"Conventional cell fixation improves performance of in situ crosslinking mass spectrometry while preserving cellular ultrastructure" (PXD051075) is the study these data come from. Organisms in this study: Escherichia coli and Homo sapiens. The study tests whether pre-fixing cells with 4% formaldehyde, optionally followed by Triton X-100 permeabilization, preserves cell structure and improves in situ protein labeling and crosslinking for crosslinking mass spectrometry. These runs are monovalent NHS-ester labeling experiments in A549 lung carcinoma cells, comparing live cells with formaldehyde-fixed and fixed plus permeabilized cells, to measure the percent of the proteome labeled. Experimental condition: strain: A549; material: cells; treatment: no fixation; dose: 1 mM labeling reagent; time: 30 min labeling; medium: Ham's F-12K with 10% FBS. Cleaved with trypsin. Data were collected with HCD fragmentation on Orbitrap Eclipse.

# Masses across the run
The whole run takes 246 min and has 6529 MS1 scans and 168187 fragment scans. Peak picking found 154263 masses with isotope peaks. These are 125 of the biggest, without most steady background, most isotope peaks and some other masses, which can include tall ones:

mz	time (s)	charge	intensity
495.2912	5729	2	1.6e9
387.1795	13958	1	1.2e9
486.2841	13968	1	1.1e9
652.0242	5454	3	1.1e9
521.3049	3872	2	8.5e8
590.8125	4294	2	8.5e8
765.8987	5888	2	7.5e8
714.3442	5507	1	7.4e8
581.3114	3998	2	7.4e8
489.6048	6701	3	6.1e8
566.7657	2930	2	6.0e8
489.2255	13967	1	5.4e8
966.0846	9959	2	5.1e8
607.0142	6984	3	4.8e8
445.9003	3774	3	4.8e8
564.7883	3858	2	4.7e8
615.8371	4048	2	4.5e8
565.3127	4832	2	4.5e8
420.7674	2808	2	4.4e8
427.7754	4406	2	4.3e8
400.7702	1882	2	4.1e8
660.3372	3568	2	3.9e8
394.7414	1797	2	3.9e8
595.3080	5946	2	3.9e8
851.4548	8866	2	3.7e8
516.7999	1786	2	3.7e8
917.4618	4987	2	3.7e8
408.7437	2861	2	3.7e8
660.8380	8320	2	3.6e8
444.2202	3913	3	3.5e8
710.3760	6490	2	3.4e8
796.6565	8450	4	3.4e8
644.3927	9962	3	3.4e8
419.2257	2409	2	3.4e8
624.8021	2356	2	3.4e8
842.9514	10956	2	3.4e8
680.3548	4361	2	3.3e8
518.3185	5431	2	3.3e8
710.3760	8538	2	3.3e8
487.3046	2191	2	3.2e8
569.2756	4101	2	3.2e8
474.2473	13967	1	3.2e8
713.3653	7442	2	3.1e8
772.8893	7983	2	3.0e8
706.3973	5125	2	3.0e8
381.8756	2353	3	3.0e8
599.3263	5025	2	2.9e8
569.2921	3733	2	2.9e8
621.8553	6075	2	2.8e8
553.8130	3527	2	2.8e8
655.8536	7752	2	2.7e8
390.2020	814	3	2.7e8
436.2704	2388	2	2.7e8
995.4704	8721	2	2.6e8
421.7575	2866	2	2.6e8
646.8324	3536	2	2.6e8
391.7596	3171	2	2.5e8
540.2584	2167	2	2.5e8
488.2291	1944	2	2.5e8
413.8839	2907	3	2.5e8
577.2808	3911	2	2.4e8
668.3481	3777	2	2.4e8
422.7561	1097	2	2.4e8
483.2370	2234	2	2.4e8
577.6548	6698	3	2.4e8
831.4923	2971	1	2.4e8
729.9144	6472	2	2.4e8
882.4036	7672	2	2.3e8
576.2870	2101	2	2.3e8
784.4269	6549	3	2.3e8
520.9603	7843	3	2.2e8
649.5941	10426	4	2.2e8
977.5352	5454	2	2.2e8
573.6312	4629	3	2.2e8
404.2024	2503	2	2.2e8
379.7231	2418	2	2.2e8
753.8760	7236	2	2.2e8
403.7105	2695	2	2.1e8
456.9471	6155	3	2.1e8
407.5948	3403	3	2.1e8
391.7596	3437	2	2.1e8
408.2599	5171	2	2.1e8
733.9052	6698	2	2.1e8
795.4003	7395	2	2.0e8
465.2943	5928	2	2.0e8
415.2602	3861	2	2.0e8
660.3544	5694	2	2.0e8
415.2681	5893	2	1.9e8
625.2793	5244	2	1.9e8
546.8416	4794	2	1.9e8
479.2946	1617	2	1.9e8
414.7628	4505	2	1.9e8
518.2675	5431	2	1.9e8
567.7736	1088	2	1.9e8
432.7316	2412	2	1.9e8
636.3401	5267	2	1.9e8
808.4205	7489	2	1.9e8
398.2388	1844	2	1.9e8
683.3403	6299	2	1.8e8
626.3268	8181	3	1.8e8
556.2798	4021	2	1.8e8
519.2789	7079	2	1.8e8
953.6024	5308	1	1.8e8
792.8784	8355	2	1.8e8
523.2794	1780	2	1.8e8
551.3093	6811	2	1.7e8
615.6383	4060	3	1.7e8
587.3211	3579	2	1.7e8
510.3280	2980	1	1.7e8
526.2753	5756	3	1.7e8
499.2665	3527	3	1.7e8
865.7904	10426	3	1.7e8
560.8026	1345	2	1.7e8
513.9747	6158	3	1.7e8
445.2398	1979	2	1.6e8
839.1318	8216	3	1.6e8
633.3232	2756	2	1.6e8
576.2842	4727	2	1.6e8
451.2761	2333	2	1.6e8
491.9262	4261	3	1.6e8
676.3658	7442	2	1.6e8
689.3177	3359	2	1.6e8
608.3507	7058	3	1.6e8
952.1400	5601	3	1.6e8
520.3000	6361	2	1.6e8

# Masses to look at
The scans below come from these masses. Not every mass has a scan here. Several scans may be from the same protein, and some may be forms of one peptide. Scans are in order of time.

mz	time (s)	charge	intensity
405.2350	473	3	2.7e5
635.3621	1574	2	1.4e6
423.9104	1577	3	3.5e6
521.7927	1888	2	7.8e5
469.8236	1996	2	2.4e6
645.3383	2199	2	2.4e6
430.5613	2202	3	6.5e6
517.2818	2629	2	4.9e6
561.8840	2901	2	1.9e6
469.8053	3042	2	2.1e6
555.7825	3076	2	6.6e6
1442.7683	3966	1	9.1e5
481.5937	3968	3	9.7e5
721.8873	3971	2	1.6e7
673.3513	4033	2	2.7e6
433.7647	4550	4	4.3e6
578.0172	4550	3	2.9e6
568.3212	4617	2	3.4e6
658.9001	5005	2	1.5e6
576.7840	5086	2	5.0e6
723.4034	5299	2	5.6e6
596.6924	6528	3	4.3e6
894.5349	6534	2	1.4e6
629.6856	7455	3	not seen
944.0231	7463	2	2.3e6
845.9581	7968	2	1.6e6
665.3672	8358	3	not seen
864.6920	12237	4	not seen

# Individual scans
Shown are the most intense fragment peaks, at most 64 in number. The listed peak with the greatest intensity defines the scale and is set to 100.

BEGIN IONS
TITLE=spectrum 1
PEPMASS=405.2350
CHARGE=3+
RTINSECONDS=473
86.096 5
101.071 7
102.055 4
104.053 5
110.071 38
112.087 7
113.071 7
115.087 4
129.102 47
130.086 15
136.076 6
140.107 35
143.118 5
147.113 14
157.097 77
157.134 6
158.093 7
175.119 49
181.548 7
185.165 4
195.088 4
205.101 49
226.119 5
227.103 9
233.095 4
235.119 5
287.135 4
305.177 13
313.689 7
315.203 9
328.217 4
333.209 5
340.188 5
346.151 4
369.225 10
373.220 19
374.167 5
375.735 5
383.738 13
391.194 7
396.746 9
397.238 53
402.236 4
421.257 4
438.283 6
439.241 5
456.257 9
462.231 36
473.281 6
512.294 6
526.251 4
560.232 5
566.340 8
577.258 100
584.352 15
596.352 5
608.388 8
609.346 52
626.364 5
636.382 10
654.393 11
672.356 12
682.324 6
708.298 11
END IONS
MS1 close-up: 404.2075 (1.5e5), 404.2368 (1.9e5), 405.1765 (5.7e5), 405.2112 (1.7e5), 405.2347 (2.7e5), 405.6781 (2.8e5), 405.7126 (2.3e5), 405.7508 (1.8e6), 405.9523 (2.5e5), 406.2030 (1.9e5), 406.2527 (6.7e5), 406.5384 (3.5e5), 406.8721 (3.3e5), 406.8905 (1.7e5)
Leading candidate: ARVEKVESPAK
Confidence in the match: 0.90
Peak annotations: 102.055: imm E | 112.087: imm R-NH3 | 129.102: y1-H2O | 130.086: y1-NH3 | 147.113: y1 | 315.203: y3 | 333.209: b6-H2O²⁺ | 402.236: y4 | 456.257: b4 | 566.340: b5-H2O | 584.352: b5
Another precursor seems to contribute: TMDASER, 2+, precursor 405.18. Ions: 175.119: y1 | 233.095: b2 | 391.194: y3 | 462.231: y4 | 577.258: y5 | 708.298: y6

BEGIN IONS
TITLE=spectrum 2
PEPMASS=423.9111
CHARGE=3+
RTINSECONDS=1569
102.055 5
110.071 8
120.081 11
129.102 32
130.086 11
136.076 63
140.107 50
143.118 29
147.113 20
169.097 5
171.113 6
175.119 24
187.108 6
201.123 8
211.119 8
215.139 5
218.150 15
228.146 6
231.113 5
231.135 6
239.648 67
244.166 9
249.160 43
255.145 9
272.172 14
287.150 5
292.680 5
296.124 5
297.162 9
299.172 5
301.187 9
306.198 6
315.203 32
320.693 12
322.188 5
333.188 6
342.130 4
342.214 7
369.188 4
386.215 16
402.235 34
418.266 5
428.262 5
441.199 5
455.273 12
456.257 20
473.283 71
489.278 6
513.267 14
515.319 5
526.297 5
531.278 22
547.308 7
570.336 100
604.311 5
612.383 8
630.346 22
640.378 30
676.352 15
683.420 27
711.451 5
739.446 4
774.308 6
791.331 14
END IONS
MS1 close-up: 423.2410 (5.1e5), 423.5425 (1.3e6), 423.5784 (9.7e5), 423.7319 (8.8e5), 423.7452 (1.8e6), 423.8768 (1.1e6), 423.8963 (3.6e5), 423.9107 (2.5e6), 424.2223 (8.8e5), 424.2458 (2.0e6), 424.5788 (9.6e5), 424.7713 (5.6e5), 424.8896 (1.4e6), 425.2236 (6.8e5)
Compared with scan 1, this peptide measures about 56.03 Da heavier. The peaks in common include scan 1's b4, y1, y3 and y4. Moved by the same mass: scan 1's b5 to 640.378.
Leading candidate: ARVEK(+56.03)VESPAK
Confidence in the match: 0.90
Peak annotations: 102.055: imm E | 129.102: y1-H2O | 130.086: y1-NH3 | 147.113: y1 | 201.123: y2-NH3 | 211.119: b2-NH3 | 218.150: y2 | 228.146: b2 | 315.203: y3 | 320.693: b5²⁺ | 402.235: y4 | 428.262: a4 | 456.257: b4 | 513.267: y5-H2O | 531.278: y5 | 612.383: a5 | 630.346: y6 | 640.378: b5 | 711.451: a6 | 739.446: b6

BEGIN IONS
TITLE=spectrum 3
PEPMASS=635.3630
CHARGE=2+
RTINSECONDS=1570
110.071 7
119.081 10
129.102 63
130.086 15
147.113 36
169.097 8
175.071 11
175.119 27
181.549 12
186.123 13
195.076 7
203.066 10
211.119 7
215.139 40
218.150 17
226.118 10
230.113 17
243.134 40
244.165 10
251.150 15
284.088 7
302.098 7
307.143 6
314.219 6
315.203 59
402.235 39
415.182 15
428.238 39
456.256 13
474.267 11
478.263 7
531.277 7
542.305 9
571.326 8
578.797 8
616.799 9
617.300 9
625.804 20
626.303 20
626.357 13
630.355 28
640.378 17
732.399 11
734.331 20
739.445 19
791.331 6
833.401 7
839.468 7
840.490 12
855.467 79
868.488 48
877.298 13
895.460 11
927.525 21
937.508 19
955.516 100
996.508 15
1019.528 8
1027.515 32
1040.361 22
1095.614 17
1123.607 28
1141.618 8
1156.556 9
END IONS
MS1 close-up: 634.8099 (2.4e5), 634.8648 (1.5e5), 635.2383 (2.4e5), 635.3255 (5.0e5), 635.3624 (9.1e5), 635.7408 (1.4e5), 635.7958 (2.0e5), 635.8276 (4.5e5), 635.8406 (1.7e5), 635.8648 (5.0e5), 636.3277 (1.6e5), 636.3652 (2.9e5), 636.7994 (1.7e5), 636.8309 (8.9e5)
Same neutral mass as scan 2, at another charge and at about the same time. Recurring here: that scan's b4, b5, b6, y1, y2, y3, y4 and y5.
Leading candidate: ARVEK(+56.03)VESPAK
Confidence in the match: 0.90
Peak annotations: 129.102: y1-H2O | 130.086: y1-NH3 | 147.113: y1 | 211.119: b2-NH3 | 218.150: y2 | 315.203: y3 | 402.235: y4 | 456.256: b4 | 478.263: b8²⁺ | 531.277: y5 | 626.357: precursor-H2O²⁺ | 640.378: b5 | 739.445: b6 | 840.490: a7 | 868.488: b7 | 927.525: a8 | 937.508: b8-H2O | 955.516: b8 | 1095.614: a10 | 1123.607: b10

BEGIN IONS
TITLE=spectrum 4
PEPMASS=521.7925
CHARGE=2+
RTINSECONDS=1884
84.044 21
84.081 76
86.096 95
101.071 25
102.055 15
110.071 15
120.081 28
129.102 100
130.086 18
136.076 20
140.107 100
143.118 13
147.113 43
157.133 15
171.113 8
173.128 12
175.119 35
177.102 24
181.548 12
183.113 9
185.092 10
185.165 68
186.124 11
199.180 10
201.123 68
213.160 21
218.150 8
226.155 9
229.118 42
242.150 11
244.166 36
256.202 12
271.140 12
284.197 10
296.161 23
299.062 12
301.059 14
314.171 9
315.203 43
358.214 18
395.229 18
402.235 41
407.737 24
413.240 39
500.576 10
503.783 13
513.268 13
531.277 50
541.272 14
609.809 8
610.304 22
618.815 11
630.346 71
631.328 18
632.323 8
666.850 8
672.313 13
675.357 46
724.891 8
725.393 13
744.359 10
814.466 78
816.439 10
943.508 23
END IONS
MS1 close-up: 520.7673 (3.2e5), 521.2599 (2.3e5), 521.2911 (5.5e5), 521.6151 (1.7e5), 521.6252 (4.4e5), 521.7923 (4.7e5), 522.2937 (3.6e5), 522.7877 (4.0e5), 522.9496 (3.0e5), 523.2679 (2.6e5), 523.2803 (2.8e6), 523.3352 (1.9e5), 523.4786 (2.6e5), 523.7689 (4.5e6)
Compared with scan 3, the neutral mass is about 227.14 Da lighter. Recurring here: scan 3's y1, y2, y3, y4 and y5. Moved by the same mass: that scan's b4 to 229.118 (b2 here), b5 to 413.240 (b3 here).
Leading candidate: VEK(+56.03)VESPAK
Confidence in the match: 0.90
Peak annotations: 84.044: imm E-H2O | 84.081: imm K-NH3 | 102.055: imm E | 129.102: y1-H2O | 130.086: y1-NH3 | 147.113: y1 | 201.123: a2 | 218.150: y2 | 229.118: b2 | 315.203: y3 | 395.229: b3-H2O | 402.235: y4 | 407.737: y7²⁺ | 413.240: b3 | 513.268: y5-H2O | 531.277: y5 | 630.346: y6 | 814.466: y7 | 943.508: y8

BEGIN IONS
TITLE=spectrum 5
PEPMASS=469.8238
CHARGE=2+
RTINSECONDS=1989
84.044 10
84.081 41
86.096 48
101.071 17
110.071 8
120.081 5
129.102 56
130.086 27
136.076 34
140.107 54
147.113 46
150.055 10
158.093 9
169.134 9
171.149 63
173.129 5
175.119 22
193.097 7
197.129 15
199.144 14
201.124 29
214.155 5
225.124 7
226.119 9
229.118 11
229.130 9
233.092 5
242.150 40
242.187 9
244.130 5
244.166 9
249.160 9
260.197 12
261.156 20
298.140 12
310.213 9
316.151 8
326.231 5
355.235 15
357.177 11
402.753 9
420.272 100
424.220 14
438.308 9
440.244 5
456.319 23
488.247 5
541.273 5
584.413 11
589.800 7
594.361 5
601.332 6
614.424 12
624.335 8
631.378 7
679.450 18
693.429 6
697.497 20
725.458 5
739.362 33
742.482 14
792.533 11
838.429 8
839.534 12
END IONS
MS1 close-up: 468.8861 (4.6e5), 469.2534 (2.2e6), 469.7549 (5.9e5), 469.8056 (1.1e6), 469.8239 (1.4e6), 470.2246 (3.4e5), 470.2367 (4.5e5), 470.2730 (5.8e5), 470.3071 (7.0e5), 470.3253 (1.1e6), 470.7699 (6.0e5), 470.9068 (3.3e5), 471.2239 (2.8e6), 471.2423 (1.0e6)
Leading candidate: GK(+56.03)LKPVIK
Confidence in the match: 0.90
Peak annotations: 84.081: imm K-NH3 | 86.096: imm L/I | 129.102: y1-H2O | 130.086: y1-NH3 | 147.113: y1 | 214.155: a2 | 225.124: b2-NH3 | 242.150: b2 | 242.187: y2-H2O | 260.197: y2 | 310.213: internal-PVI | 355.235: b3 | 438.308: y4-H2O | 456.319: y4 | 584.413: y5 | 679.450: b6 | 697.497: y6 | 792.533: b7

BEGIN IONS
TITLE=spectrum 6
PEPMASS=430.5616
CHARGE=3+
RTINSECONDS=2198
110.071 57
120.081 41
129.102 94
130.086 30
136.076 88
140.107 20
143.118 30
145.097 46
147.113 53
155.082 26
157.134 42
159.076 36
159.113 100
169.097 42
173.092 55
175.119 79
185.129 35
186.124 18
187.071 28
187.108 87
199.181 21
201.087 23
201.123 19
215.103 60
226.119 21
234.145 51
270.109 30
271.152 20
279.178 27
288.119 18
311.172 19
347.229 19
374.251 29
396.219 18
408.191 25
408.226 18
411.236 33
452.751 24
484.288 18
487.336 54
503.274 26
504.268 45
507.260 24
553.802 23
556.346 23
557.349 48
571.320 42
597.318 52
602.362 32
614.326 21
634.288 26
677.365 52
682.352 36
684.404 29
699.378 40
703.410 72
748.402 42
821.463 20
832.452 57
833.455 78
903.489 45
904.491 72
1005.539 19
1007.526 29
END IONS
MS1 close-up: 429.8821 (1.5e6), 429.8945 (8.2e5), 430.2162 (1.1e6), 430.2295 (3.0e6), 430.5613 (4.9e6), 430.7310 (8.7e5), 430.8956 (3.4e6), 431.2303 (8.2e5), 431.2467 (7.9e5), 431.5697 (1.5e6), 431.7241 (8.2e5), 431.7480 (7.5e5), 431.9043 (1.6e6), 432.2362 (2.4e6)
Leading candidate: VDATAETDLAKR
Confidence in the match: 0.99
Peak annotations: 175.119: y1 | 187.108: a2 | 215.103: b2 | 270.109: internal-DAT-H2O | 288.119: internal-DAT | 374.251: y3 | 487.336: y4 | 602.362: y5 | 703.410: y6 | 832.452: y7 | 903.489: y8

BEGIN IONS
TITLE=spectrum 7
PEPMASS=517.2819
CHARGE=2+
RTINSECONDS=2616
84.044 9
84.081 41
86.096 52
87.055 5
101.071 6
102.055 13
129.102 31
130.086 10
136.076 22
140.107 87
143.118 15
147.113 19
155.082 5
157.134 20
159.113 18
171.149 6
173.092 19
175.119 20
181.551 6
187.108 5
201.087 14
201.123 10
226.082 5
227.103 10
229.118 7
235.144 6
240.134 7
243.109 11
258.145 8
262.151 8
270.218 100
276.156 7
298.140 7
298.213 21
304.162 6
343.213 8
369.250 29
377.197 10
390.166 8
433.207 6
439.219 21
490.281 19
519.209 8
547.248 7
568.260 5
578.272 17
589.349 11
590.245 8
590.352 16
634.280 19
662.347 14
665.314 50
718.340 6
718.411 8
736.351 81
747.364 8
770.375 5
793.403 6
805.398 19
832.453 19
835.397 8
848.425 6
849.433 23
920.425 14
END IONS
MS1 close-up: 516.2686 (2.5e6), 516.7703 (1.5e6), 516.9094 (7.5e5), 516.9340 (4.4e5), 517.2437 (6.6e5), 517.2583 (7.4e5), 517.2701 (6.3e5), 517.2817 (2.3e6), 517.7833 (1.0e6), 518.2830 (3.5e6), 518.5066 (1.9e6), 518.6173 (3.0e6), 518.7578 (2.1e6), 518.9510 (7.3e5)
Leading candidate: K(+56.03)LAPEYEK
Confidence in the match: 0.90
Peak annotations: 84.044: imm E-H2O | 84.081: imm K-NH3 | 86.096: imm L/I | 102.055: imm E | 129.102: y1-H2O | 130.086: y1-NH3 | 136.076: imm Y | 147.113: y1 | 157.134: a1 | 227.103: internal-PE | 258.145: y2-H2O | 270.218: a2 | 276.156: y2 | 298.140: internal-APE | 298.213: b2 | 369.250: b3 | 390.166: internal-PEY | 439.219: y3 | 519.209: internal-PEYE | 568.260: y4 | 665.314: y5 | 718.340: y6-H2O | 736.351: y6 | 849.433: y7

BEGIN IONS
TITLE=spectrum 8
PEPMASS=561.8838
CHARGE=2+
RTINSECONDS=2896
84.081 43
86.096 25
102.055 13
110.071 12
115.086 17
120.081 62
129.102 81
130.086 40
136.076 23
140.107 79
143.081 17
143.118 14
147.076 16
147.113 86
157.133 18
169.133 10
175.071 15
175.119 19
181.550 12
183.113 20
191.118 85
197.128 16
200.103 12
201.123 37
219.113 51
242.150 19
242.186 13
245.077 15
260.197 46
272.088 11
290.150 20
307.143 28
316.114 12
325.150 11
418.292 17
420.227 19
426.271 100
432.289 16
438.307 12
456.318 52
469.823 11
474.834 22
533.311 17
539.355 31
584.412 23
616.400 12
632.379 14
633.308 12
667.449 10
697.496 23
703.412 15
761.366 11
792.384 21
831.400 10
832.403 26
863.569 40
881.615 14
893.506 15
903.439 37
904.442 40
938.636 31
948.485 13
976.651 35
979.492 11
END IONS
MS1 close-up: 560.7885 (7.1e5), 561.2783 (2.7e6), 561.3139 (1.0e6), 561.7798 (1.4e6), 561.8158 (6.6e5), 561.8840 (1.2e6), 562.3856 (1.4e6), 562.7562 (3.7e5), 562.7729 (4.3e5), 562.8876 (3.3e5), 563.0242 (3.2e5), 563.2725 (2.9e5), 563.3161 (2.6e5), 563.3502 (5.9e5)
Relative to scan 5, this peptide measures about 184.12 Da heavier. Recurring here: scan 5's y1, y2, y4, y5 and y6. Moved by the same mass: scan 5's b2 to 426.271 (b3 here), b3 to 539.355 (b4 here), b6 to 863.569 (b7 here), b7 to 976.651 (b8 here).
Leading candidate: K(+56.03)GK(+56.03)LKPVIK
Confidence in the match: 0.80
Other candidates: (+56.03)-KGK(+56.03)LKPVIK (confidence 0.10)
The site of the modification is ambiguous.
Peak annotations for the first candidate: 84.081: imm K-NH3 | 86.096: imm L/I | 129.102: y1-H2O | 130.086: y1-NH3 | 147.113: y1 | 157.133: a1 | 242.150: b2 | 242.186: y2-H2O | 260.197: y2 | 426.271: b3 | 432.289: b7²⁺ | 438.307: y4-H2O | 456.318: y4 | 469.823: y8²⁺ | 539.355: b4 | 584.412: y5 | 667.449: b5 | 697.496: y6 | 863.569: b7 | 881.615: y7 | 938.636: y8 | 976.651: b8

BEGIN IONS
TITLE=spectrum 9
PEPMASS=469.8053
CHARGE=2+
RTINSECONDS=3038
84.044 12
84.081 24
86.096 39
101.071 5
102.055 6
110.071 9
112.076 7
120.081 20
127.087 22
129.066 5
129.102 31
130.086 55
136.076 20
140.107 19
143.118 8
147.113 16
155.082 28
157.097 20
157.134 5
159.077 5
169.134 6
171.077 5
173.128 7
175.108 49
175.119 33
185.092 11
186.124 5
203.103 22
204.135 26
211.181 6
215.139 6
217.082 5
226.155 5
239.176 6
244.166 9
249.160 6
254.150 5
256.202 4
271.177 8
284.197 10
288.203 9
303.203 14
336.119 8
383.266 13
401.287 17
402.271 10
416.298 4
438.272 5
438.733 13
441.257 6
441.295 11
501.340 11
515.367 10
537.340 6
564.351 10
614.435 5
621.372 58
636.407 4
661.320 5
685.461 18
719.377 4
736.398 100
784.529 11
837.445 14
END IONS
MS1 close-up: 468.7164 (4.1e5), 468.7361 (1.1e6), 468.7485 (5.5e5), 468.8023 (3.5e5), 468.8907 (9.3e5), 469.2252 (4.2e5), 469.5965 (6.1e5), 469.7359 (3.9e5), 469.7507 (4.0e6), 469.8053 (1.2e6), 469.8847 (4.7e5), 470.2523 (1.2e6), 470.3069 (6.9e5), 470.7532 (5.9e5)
Leading candidate: GPVK(+56.03)VVVGK
Confidence in the match: 0.90
Peak annotations: 84.081: imm K-NH3 | 127.087: a2 | 129.102: y1-H2O | 130.086: y1-NH3 | 147.113: y1 | 155.082: b2 | 186.124: y2-H2O | 204.135: y2 | 226.155: a3 | 254.150: b3 | 303.203: y3 | 383.266: internal-VK(+56.03)V | 402.271: y4 | 438.272: b4 | 441.295: y8²⁺ | 501.340: y5 | 537.340: b5 | 636.407: b6 | 685.461: y6 | 784.529: y7

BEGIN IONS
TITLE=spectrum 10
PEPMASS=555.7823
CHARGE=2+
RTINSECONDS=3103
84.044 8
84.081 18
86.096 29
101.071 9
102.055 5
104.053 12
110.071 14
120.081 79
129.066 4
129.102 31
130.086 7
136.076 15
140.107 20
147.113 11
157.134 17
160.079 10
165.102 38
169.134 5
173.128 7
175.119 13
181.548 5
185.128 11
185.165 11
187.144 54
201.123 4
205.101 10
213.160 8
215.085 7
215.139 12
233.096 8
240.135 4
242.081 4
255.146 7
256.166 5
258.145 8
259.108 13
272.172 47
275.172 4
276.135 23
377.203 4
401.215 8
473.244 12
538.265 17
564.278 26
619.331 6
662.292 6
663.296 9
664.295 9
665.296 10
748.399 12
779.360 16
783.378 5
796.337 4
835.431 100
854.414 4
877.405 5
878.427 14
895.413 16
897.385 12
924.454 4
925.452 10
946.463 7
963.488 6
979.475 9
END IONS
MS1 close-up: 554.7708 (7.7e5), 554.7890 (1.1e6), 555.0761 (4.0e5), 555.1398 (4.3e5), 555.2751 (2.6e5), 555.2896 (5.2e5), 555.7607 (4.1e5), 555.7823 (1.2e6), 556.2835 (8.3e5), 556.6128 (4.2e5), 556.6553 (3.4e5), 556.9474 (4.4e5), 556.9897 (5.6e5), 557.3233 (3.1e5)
Leading candidate: FQSK(+56.03)YEPR
Confidence in the match: 0.90
Peak annotations: 84.044: imm E-H2O | 101.071: imm Q | 102.055: imm E | 120.081: imm F | 136.076: imm Y | 175.119: y1 | 255.146: y2-NH3 | 259.108: b2-NH3 | 272.172: y2 | 276.135: b2 | 401.215: y3 | 473.244: y7-H2O²⁺ | 564.278: y4 | 748.399: y5 | 835.431: y6 | 946.463: y7-NH3 | 963.488: y7

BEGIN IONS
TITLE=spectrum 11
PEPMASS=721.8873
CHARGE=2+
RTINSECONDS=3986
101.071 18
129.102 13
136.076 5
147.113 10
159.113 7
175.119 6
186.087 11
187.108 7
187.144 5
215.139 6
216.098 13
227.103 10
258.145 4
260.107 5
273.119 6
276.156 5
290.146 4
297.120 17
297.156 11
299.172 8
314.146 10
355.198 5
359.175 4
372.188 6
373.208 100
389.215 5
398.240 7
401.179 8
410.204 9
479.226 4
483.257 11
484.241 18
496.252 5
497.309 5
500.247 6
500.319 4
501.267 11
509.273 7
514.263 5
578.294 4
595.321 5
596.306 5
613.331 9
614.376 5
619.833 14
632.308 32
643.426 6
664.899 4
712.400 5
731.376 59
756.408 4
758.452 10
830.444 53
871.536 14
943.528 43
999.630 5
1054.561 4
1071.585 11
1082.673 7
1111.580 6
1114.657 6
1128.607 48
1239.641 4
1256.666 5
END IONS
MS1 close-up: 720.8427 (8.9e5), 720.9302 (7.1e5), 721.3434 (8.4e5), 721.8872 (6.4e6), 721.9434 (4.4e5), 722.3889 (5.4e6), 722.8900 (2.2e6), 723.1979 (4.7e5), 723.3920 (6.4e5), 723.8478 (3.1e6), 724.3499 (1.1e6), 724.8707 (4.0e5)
Leading candidate: VSQGQLVVMQPEK
Confidence in the match: 0.99
Peak annotations: 101.071: imm Q | 129.102: y1-H2O | 147.113: y1 | 159.113: a2 | 186.087: internal-QG | 187.108: b2 | 216.098: internal-SQ | 227.103: internal-PE | 258.145: y2-H2O | 260.107: internal-MQ | 273.119: internal-SQG | 276.156: y2 | 297.156: b3-H2O | 299.172: internal-GQL | 314.146: internal-QGQ | 355.198: y3-H2O | 359.175: internal-VMQ | 372.188: b4 | 373.208: y3 | 398.240: internal-GQLV | 401.179: internal-SQGQ | 483.257: y4-H2O | 484.241: y4-NH3 | 500.247: b5 | 501.267: y4 | 595.321: b6-H2O | 596.306: b6-NH3 | 613.331: b6 | 619.833: y11-H2O²⁺ | 632.308: y5 | 712.400: b7 | 731.376: y6 | 830.444: y7 | 943.528: y8 | 1054.561: y9-NH3 | 1071.585: y9 | 1111.580: y10-NH3 | 1128.607: y10 | 1239.641: y11-NH3 | 1256.666: y11

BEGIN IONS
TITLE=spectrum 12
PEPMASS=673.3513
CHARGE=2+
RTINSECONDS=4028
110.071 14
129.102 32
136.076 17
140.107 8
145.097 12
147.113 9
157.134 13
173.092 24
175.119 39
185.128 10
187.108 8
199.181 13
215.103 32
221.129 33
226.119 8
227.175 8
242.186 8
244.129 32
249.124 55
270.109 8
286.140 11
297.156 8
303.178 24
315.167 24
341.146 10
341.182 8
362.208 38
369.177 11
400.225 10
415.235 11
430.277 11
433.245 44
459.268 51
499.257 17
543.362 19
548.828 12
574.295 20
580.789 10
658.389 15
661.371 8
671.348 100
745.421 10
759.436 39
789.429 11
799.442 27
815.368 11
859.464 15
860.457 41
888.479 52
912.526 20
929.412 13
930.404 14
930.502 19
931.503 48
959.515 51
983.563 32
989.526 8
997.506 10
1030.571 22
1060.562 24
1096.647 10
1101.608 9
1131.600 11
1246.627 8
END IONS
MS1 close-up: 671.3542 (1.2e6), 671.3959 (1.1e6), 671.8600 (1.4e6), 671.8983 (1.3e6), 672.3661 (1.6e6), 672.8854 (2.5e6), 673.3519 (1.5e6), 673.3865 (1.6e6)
Compared with scan 6, this peptide measures about 56.03 Da heavier. Shared peaks include scan 6's b2 and y1. Shifted by that mass: scan 6's y3 to 430.277, y4 to 543.362, y5 to 658.389, y6 to 759.436, y7 to 888.479.
Leading candidate: VDATAETDLAK(+56.03)R
Confidence in the match: 0.90
Peak annotations: 175.119: y1 | 187.108: a2 | 215.103: b2 | 226.119: internal-ATA-H2O | 244.129: internal-ATA | 286.140: b3 | 369.177: b4-H2O | 430.277: y3 | 543.362: y4 | 658.389: y5 | 759.436: y6 | 888.479: y7 | 959.515: y8 | 1060.562: y9 | 1131.600: y10 | 1246.627: y11

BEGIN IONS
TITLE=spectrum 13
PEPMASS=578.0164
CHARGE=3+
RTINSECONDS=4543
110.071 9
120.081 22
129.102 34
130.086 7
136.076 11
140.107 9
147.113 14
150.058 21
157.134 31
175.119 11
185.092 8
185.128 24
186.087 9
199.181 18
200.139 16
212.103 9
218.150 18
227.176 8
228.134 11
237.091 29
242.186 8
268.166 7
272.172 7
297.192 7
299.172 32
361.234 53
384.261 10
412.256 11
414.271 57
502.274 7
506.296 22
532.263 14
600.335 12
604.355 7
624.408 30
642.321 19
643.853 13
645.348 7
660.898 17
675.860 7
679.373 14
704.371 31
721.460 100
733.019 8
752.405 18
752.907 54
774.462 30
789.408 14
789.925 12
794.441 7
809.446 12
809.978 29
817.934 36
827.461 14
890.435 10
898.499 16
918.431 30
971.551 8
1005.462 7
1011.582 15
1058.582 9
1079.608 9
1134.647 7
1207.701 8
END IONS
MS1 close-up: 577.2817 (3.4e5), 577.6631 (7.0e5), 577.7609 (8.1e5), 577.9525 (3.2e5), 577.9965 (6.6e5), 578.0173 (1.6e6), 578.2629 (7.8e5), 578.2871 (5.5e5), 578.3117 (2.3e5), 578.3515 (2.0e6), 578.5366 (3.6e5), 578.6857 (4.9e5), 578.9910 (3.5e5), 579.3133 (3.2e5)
Leading candidate: IANILKDKDPPIPVAK
Confidence in the match: 0.99
Peak annotations: 129.102: y1-H2O | 130.086: y1-NH3 | 147.113: y1 | 157.134: a2 | 185.128: b2 | 186.087: internal-AN | 199.181: internal-IL-CO | 200.139: y2-H2O | 218.150: y2 | 227.176: internal-IL | 228.134: internal-NI | 242.186: internal-LK | 268.166: internal-PVA | 299.172: b3 | 361.234: y7²⁺ | 384.261: a4 | 412.256: b4 | 414.271: y4 | 506.296: b9²⁺ | 604.355: y11²⁺ | 624.408: y6 | 660.898: y12²⁺ | 721.460: y7 | 774.462: y14²⁺ | 809.978: y15²⁺ | 1011.582: b9 | 1079.608: y10 | 1207.701: y11

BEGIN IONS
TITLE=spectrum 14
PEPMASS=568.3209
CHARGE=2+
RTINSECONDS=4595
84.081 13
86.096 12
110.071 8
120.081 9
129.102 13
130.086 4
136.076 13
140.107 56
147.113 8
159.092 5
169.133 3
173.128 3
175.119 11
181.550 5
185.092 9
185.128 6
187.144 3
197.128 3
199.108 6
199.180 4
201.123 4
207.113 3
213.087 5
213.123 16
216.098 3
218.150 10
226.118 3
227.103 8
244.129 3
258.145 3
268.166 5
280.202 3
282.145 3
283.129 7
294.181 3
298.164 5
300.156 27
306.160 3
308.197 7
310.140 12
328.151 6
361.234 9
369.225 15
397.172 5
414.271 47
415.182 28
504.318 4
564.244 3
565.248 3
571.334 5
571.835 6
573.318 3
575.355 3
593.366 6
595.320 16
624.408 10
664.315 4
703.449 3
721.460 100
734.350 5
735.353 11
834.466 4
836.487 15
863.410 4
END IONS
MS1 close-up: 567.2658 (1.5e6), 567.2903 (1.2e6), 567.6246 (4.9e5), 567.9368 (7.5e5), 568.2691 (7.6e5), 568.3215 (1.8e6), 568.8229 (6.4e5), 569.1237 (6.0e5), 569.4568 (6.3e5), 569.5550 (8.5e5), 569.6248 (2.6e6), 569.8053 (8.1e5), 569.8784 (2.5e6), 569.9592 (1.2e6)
Against scan 13, this peptide measures about 596.40 Da lighter. The peaks in common include scan 13's y1, y2, y4, y6, y7 and y7²⁺. Shifted by that mass: that scan's b9 to 415.182 (b3 here).
Leading candidate: DK(+56.03)DPPIPVAK
Confidence in the match: 0.90
Peak annotations: 84.081: imm K-NH3 | 86.096: imm L/I | 129.102: y1-H2O | 130.086: y1-NH3 | 147.113: y1 | 169.133: internal-PV-CO | 185.092: internal-DP-CO | 197.128: internal-PV | 201.123: y2-NH3 | 213.087: internal-DP | 218.150: y2 | 268.166: internal-PVA | 282.145: b2-H2O | 283.129: b2-NH3 | 300.156: b2 | 308.197: internal-PPI | 310.140: internal-DPP | 361.234: y7²⁺ | 397.172: b3-H2O | 414.271: y4 | 415.182: b3 | 504.318: internal-PPIPV | 575.355: internal-PPIPVA | 624.408: y6 | 721.460: y7 | 836.487: y8

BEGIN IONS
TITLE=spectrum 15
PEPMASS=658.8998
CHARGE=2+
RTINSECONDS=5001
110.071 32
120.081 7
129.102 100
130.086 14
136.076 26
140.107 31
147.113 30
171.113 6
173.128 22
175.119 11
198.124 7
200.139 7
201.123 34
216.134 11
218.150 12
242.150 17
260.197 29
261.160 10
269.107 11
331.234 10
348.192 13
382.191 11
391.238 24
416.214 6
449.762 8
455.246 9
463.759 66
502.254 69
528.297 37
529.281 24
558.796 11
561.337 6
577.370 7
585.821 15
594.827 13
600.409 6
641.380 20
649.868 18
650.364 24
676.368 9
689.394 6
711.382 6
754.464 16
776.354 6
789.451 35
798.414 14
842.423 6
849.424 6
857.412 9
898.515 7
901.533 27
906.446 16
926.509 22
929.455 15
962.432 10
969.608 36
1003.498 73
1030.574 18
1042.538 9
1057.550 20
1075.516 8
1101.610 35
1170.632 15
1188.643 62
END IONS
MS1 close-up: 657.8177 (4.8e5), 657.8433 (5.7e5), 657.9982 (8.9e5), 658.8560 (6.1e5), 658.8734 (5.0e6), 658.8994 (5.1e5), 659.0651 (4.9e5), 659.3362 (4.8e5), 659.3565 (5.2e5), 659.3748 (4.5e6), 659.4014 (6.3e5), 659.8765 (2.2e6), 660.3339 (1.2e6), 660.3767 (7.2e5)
Leading candidate: YK(+56.03)GQK(+56.03)GLVIAK
Confidence in the match: 0.40
Peak annotations: 129.102: y1-H2O | 130.086: y1-NH3 | 136.076: imm Y | 147.113: y1 | 200.139: y2-H2O | 201.123: y2-NH3 | 218.150: y2 | 331.234: y3 | 348.192: b2 | 577.370: y10²⁺ | 600.409: y6 | 969.608: y9

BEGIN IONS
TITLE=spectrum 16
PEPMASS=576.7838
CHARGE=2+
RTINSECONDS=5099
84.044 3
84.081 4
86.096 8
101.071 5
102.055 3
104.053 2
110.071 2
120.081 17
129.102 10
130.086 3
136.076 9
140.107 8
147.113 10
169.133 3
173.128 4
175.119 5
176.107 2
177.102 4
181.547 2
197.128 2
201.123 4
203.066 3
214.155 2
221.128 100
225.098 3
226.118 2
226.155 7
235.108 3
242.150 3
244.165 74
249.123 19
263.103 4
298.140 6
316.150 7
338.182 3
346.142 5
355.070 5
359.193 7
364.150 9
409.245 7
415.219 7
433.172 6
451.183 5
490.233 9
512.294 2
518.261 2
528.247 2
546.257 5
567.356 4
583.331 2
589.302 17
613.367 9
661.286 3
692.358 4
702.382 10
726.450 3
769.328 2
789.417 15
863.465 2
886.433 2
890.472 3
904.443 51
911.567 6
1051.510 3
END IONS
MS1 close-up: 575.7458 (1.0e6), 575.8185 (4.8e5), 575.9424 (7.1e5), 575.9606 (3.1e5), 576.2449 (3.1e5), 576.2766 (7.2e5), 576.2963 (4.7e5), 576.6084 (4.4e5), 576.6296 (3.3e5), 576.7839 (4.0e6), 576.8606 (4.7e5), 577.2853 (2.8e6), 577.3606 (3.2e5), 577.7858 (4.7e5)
Leading candidate: TFDSIVMDPK
Confidence in the match: 0.99
Peak annotations: 84.081: imm K-NH3 | 86.096: imm L/I | 104.053: imm M | 120.081: imm F | 129.102: y1-H2O | 130.086: y1-NH3 | 147.113: y1 | 173.128: internal-SI-CO | 201.123: internal-SI | 203.066: internal-DS | 221.128: a2 | 226.155: y2-H2O | 235.108: internal-FD-CO | 244.165: y2 | 249.123: b2 | 263.103: internal-FD | 298.140: internal-DSI-H2O | 316.150: internal-DSI | 346.142: b3-H2O | 359.193: y3 | 364.150: b3 | 415.219: internal-DSIV | 433.172: b4-H2O | 451.183: b4 | 490.233: y4 | 546.257: b5-H2O | 589.302: y5 | 702.382: y6 | 789.417: y7 | 886.433: y8-H2O | 904.443: y8 | 1051.510: y9

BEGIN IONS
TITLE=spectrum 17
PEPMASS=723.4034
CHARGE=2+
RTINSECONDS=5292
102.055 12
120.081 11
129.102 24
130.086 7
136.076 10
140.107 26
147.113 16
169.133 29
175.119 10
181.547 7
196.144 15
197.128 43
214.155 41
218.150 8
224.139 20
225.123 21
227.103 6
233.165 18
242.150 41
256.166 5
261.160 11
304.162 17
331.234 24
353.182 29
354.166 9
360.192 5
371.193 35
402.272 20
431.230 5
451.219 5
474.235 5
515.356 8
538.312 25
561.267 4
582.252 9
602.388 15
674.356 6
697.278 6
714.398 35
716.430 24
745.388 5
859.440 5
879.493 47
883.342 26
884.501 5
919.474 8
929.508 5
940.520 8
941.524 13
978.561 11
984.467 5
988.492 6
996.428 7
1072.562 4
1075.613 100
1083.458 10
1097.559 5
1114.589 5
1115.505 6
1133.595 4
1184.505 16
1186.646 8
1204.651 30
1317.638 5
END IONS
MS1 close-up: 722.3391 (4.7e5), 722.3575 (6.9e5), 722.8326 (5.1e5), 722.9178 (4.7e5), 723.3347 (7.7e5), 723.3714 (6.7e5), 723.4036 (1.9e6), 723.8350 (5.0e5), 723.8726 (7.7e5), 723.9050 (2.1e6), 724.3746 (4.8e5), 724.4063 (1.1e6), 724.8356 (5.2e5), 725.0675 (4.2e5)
Leading candidate: QLEPVYNSLAK(+56.03)K
Confidence in the match: 0.90
Peak annotations: 102.055: imm E | 129.102: y1-H2O | 130.086: y1-NH3 | 136.076: imm Y | 147.113: y1 | 169.133: internal-PV-CO | 197.128: internal-PV | 214.155: a2 | 224.139: b2-H2O | 225.123: b2-NH3 | 227.103: internal-EP | 242.150: b2 | 256.166: internal-AK(+56.03) | 331.234: y2 | 353.182: b3-H2O | 354.166: b3-NH3 | 360.192: internal-PVY | 371.193: b3 | 402.272: y3 | 451.219: b4-NH3 | 474.235: internal-PVYN | 515.356: y4 | 538.312: y9²⁺ | 561.267: internal-PVYNS | 602.388: y5 | 714.398: precursor-H2O²⁺ | 716.430: y6 | 879.493: y7 | 978.561: y8 | 1075.613: y9 | 1097.559: b10-H2O | 1186.646: y10-H2O | 1204.651: y10

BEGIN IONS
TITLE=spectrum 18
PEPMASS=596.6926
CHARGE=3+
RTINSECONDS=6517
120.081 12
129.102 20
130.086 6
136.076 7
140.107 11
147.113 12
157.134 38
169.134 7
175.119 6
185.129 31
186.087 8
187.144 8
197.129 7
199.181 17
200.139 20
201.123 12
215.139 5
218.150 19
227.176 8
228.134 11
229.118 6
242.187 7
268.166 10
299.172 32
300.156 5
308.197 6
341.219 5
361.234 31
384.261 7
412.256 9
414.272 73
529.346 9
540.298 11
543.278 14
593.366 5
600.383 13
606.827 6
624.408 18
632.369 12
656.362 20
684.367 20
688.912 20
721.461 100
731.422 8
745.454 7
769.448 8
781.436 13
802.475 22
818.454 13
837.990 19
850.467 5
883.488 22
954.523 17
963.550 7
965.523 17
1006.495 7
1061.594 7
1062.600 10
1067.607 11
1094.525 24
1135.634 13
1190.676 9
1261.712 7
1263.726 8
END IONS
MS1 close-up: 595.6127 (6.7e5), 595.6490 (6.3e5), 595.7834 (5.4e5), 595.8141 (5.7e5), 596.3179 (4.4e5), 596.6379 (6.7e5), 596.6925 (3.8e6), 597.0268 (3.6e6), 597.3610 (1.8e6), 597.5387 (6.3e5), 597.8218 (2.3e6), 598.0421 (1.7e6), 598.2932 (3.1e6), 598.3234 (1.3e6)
Compared with scan 13, this peptide measures about 56.03 Da heavier. The peaks in common include that scan's b3, b4, y1, y2, y4, y6, y7 and y7²⁺. Shifted by that mass, divided by the ion's charge: scan 13's b9 to 1067.607, y10 to 1135.634, y11 to 1263.726, y11²⁺ to 632.369, y12²⁺ to 688.912.
Leading candidate: IANILKDK(+56.03)DPPIPVAK
Confidence in the match: 0.75
Other candidates: IANILK(+56.03)DKDPPIPVAK (confidence 0.10)
The site of the modification is ambiguous.
Peak annotations for the first candidate: 129.102: y1-H2O | 130.086: y1-NH3 | 147.113: y1 | 157.134: a2 | 169.134: internal-PV-CO | 185.129: b2 | 186.087: internal-AN | 197.129: internal-PV | 199.181: internal-IL-CO | 200.139: y2-H2O | 201.123: y2-NH3 | 218.150: y2 | 227.176: internal-IL | 228.134: internal-NI | 242.187: internal-LK | 268.166: internal-PVA | 299.172: b3 | 300.156: internal-DK(+56.03) | 308.197: internal-PPI | 341.219: internal-NIL | 361.234: y7²⁺ | 384.261: a4 | 412.256: b4 | 414.272: y4 | 543.278: internal-KDK(+56.03)D | 624.408: y6 | 632.369: y11²⁺ | 688.912: y12²⁺ | 721.461: y7 | 745.454: y13²⁺ | 802.475: y14²⁺ | 837.990: y15²⁺ | 1067.607: b9 | 1135.634: y10 | 1261.712: b11 | 1263.726: y11

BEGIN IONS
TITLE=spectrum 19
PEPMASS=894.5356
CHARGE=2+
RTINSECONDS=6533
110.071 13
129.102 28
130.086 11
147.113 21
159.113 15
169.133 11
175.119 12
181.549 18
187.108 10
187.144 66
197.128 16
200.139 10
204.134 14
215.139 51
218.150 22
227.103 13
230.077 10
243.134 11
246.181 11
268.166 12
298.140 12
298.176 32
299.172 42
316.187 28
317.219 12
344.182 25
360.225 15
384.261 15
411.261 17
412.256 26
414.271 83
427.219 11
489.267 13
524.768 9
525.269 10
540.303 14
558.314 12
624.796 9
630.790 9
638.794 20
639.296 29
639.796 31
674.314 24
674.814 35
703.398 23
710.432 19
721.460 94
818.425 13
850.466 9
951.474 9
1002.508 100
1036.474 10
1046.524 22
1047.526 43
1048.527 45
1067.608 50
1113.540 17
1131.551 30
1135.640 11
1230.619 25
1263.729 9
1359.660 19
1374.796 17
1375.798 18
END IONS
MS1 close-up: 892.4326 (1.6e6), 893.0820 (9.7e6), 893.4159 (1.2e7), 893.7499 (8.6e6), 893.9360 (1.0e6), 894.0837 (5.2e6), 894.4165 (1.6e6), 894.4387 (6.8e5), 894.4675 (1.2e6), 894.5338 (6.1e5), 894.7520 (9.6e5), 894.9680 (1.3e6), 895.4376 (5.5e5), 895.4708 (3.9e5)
Against scan 13, the neutral mass is about 56.03 Da heavier. Shared peaks include that scan's b3, b4, y1, y2, y4 and y7. Moved by the same mass: scan 13's b9 to 1067.608, y10 to 1135.640, y11 to 1263.729.
Leading candidate: IANILKDK(+56.03)DPPIPVAK
Confidence in the match: 0.85
Peak annotations: 129.102: y1-H2O | 130.086: y1-NH3 | 147.113: y1 | 200.139: y2-H2O | 218.150: y2 | 268.166: internal-PVA | 299.172: b3 | 317.219: y3 | 384.261: a4 | 412.256: b4 | 414.271: y4 | 721.460: y7 | 1067.608: b9 | 1135.640: y10 | 1263.729: y11 | 1374.796: b12 | 1375.798: b12 13C

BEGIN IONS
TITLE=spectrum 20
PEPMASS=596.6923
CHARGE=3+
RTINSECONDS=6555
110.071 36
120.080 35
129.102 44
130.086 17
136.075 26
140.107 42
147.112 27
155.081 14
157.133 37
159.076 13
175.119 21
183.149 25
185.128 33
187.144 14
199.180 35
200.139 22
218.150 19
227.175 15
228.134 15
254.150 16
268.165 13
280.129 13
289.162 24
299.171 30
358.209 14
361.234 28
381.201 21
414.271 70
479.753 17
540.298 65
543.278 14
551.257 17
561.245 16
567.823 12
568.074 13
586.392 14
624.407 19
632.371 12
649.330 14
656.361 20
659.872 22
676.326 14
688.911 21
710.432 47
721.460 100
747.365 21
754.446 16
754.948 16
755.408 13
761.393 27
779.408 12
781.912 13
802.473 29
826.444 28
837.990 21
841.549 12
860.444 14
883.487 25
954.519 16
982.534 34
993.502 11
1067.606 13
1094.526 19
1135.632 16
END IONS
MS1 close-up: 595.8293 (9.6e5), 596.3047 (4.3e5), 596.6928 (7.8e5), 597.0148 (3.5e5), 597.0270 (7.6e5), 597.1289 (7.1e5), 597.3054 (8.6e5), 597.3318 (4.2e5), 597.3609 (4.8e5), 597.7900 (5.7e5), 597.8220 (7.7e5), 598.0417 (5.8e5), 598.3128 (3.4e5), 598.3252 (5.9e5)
The same neutral mass as scan 19, at another charge and at about the same time. The peaks in common include scan 19's b3, b9, y1, y2, y4, y7 and y10.
Leading candidate: IANILKDK(+56.03)DPPIPVAK
Confidence in the match: 0.80
Peak annotations: 129.102: y1-H2O | 130.086: y1-NH3 | 147.112: y1 | 157.133: a2 | 185.128: b2 | 200.139: y2-H2O | 218.150: y2 | 268.165: internal-PVA | 299.171: b3 | 361.234: y7²⁺ | 414.271: y4 | 543.278: internal-KDK(+56.03)D | 624.407: y6 | 632.371: y11²⁺ | 688.911: y12²⁺ | 721.460: y7 | 802.473: y14²⁺ | 837.990: y15²⁺ | 1067.606: b9 | 1135.632: y10

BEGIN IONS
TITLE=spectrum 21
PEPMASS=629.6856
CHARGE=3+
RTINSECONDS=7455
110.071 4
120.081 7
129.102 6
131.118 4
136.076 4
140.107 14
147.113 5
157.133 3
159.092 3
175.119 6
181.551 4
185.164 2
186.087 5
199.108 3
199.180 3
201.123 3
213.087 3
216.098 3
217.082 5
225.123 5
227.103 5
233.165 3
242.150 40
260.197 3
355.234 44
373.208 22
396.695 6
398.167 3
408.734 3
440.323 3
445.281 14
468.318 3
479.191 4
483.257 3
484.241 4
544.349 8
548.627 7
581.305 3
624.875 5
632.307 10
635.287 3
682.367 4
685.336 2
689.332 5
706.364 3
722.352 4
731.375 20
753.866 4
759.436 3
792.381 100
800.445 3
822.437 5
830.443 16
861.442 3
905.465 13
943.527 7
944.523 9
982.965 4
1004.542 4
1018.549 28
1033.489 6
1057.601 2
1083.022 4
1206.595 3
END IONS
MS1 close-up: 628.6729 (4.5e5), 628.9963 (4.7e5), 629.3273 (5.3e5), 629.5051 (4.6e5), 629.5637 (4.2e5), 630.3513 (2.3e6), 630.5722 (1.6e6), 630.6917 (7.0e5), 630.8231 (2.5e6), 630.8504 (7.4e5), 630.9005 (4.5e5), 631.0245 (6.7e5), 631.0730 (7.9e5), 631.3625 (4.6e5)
Compared with scan 11, the neutral mass is about 444.27 Da heavier. Shared peaks include that scan's y1, y3, y5, y6, y7 and y8. Shifted by that mass: scan 11's b5 to 944.523 (b8 here), b6 to 1057.601 (b9 here).
Leading candidate: FLK(+56.03)VSQGQLVVMQPEK
Confidence in the match: 0.85
Peak annotations: 120.081: imm F | 129.102: y1-H2O | 147.113: y1 | 233.165: a2 | 373.208: y3 | 408.734: b7²⁺ | 445.281: b3 | 483.257: y4-H2O | 484.241: y4-NH3 | 544.349: b4 | 632.307: y5 | 731.375: y6 | 759.436: b6 | 830.443: y7 | 943.527: y8 | 944.523: b8 | 1057.601: b9

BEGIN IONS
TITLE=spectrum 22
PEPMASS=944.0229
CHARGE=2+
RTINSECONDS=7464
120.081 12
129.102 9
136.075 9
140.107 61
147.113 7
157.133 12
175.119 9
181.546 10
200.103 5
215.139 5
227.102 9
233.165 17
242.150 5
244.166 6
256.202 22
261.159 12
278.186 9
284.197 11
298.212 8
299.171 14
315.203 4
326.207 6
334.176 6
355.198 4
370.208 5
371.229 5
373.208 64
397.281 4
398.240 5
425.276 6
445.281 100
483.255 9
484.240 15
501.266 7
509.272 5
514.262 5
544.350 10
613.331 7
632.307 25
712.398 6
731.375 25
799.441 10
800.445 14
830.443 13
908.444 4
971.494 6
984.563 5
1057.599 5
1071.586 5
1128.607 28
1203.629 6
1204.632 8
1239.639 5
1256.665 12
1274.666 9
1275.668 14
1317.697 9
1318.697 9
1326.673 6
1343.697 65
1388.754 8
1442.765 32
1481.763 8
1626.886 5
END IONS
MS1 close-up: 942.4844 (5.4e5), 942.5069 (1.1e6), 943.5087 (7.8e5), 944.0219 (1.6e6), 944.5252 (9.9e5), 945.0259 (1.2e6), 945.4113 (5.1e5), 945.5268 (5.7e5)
Same neutral mass as scan 21, at another charge and at about the same time. The peaks in common include scan 21's b3, b4, b9, y1, y3, y5, y6 and y7.
Leading candidate: FLK(+56.03)VSQGQLVVMQPEK
Confidence in the match: 0.90
Peak annotations: 120.081: imm F | 129.102: y1-H2O | 147.113: y1 | 227.102: internal-PE | 233.165: a2 | 242.150: internal-QL | 256.202: internal-K(+56.03)V-CO | 261.159: b2 | 284.197: internal-K(+56.03)V | 298.212: internal-LK(+56.03) | 299.171: internal-GQL | 355.198: y3-H2O | 371.229: internal-K(+56.03)VS | 373.208: y3 | 397.281: internal-LK(+56.03)V | 398.240: internal-GQLV | 445.281: b3 | 483.255: y4-H2O | 484.240: y4-NH3 | 501.266: y4 | 544.350: b4 | 632.307: y5 | 731.375: y6 | 799.441: b7-NH3 | 830.443: y7 | 1057.599: b9 | 1071.586: y9 | 1128.607: y10 | 1239.639: y11-NH3 | 1256.665: y11 | 1326.673: y12-NH3 | 1343.697: y12 | 1442.765: y13 | 1626.886: y14

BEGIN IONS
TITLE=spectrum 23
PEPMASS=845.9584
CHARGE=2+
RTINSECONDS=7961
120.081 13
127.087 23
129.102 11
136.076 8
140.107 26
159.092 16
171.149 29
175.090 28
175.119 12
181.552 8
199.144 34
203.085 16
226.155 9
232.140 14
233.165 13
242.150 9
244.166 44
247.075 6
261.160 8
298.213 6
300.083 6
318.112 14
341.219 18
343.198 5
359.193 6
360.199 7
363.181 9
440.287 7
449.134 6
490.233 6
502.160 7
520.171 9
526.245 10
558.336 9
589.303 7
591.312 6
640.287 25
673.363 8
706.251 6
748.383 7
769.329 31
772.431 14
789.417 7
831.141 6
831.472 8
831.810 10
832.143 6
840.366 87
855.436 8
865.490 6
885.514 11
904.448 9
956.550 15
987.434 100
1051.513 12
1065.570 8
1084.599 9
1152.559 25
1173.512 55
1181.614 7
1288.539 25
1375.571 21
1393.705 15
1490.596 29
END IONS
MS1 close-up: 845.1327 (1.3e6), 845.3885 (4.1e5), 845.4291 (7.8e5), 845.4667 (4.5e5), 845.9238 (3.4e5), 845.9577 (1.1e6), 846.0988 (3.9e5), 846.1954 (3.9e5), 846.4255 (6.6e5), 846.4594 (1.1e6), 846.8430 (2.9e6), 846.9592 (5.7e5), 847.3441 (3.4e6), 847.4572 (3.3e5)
Compared with scan 16, the neutral mass is about 538.35 Da heavier. Shared peaks include scan 16's y2, y3, y4, y5, y7, y8 and y9.
Leading candidate: VVVGK(+56.03)TFDSIVMDPK
Confidence in the match: 0.90
Peak annotations: 120.081: imm F | 129.102: y1-H2O | 171.149: a2 | 199.144: b2 | 226.155: y2-H2O | 244.166: y2 | 298.213: b3 | 341.219: internal-VGK(+56.03) | 343.198: internal-GK(+56.03)T | 359.193: y3 | 440.287: internal-VVGK(+56.03) | 490.233: y4 | 589.303: y5 | 789.417: y7 | 904.448: y8 | 1051.513: y9 | 1084.599: b10-H2O | 1152.559: y10 | 1393.705: y12

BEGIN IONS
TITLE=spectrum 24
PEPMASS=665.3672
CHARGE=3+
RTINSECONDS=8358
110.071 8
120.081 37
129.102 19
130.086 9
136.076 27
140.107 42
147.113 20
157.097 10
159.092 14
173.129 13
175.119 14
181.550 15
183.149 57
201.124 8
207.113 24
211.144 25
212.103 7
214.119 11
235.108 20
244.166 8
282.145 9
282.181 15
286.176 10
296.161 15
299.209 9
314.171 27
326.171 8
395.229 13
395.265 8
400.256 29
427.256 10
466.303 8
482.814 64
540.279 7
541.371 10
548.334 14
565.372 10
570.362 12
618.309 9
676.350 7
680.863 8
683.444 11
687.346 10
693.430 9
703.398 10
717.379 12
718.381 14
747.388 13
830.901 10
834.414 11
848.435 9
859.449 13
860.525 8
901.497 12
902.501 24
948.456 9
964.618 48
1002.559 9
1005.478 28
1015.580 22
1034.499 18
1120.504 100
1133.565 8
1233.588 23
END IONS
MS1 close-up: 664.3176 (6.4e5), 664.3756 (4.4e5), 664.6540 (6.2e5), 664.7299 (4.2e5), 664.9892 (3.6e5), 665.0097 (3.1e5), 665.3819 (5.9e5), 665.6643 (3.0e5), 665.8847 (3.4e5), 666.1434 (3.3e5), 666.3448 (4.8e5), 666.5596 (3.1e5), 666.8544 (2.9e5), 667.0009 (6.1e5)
Leading candidate: SPPIPLAK(+56.03)VDATAETDLAK with an M+1 precursor
Confidence in the match: 0.40
Peak annotations: 129.102: y1-H2O | 130.086: y1-NH3 | 147.113: y1 | 157.097: a2 | 201.124: y2-NH3 | 282.145: b3 | 395.229: b4 | 676.350: y6 | 747.388: y7 | 848.435: y8 | 860.525: b8 | 1034.499: y10 | 1133.565: y11

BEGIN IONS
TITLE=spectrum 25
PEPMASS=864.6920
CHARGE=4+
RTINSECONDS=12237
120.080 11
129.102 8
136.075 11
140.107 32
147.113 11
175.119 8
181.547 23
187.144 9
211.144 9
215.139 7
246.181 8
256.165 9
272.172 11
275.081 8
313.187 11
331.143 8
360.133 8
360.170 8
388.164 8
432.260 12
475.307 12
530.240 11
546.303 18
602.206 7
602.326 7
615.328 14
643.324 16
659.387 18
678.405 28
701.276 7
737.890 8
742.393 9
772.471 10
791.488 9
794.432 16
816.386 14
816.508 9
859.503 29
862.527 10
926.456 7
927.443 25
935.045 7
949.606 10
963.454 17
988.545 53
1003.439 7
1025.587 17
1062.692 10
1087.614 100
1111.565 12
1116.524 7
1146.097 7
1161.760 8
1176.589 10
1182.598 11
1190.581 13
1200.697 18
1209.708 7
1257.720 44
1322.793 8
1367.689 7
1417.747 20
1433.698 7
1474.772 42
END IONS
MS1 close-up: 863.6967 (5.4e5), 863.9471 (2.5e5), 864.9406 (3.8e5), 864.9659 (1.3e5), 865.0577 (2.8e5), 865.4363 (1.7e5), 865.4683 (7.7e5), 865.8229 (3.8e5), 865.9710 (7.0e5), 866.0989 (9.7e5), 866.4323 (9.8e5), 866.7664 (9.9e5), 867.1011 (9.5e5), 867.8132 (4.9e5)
Leading candidate: unidentified

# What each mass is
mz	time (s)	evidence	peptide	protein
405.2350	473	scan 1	ARVEKVESPAK	SND1
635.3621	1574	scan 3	ARVEK(+56.03)VESPAK	SND1
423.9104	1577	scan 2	ARVEK(+56.03)VESPAK	SND1
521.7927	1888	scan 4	VEK(+56.03)VESPAK	SND1
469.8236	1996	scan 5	GK(+56.03)LKPVIK	PDIA4
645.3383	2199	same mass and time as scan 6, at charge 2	VDATAETDLAKR	PDIA4
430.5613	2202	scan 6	VDATAETDLAKR	PDIA4
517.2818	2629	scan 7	K(+56.03)LAPEYEK	PDIA4
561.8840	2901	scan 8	K(+56.03)GK(+56.03)LKPVIK (site uncertain)	PDIA4
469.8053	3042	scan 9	GPVK(+56.03)VVVGK	PDIA4
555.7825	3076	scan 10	FQSK(+56.03)YEPR	PDIA4
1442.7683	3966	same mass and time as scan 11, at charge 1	VSQGQLVVMQPEK	PDIA4
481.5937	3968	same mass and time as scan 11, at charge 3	VSQGQLVVMQPEK	PDIA4
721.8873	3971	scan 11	VSQGQLVVMQPEK	PDIA4
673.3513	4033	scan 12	VDATAETDLAK(+56.03)R	PDIA4
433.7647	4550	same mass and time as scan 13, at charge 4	IANILKDKDPPIPVAK	PDIA4
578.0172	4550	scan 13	IANILKDKDPPIPVAK	PDIA4
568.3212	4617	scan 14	DK(+56.03)DPPIPVAK	PDIA4
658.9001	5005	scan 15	YK(+56.03)GQK(+56.03)GLVIAK (only a guess)	PDIA4, if the peptide is right
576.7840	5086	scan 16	TFDSIVMDPK	PDIA4
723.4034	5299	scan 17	QLEPVYNSLAK(+56.03)K	PDIA4
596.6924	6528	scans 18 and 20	IANILKDK(+56.03)DPPIPVAK (uncertain)	PDIA4, if the peptide is right
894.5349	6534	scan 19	IANILKDK(+56.03)DPPIPVAK	PDIA4
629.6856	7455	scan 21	FLK(+56.03)VSQGQLVVMQPEK	PDIA4
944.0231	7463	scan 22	FLK(+56.03)VSQGQLVVMQPEK	PDIA4
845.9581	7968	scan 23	VVVGK(+56.03)TFDSIVMDPK	PDIA4
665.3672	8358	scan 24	SPPIPLAK(+56.03)VDATAETDLAK with an M+1 precursor (only a guess)	PDIA4, if the peptide is right
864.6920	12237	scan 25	unknown	-

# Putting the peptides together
- Scans 1, 2, 3 and 4: 2 peptides of Staphylococcal nuclease domain-containing protein 1 (SND1, Q7KZF4). These scans cover residues 748-758 of its 910 residues.
- Scans 5, 6, 7, 8, 9, 10, 11, 12, 13, 14, 16, 17, 18, 19, 21, 22 and 23: 13 peptides of Protein disulfide-isomerase A4 (PDIA4, P13667). These scans cover residues 104-119, 211-218, 235-246, 347-370, 507-515, 525-543 and 560-571 of its 645 residues. Scans 15, 20 and 24 may belong here too.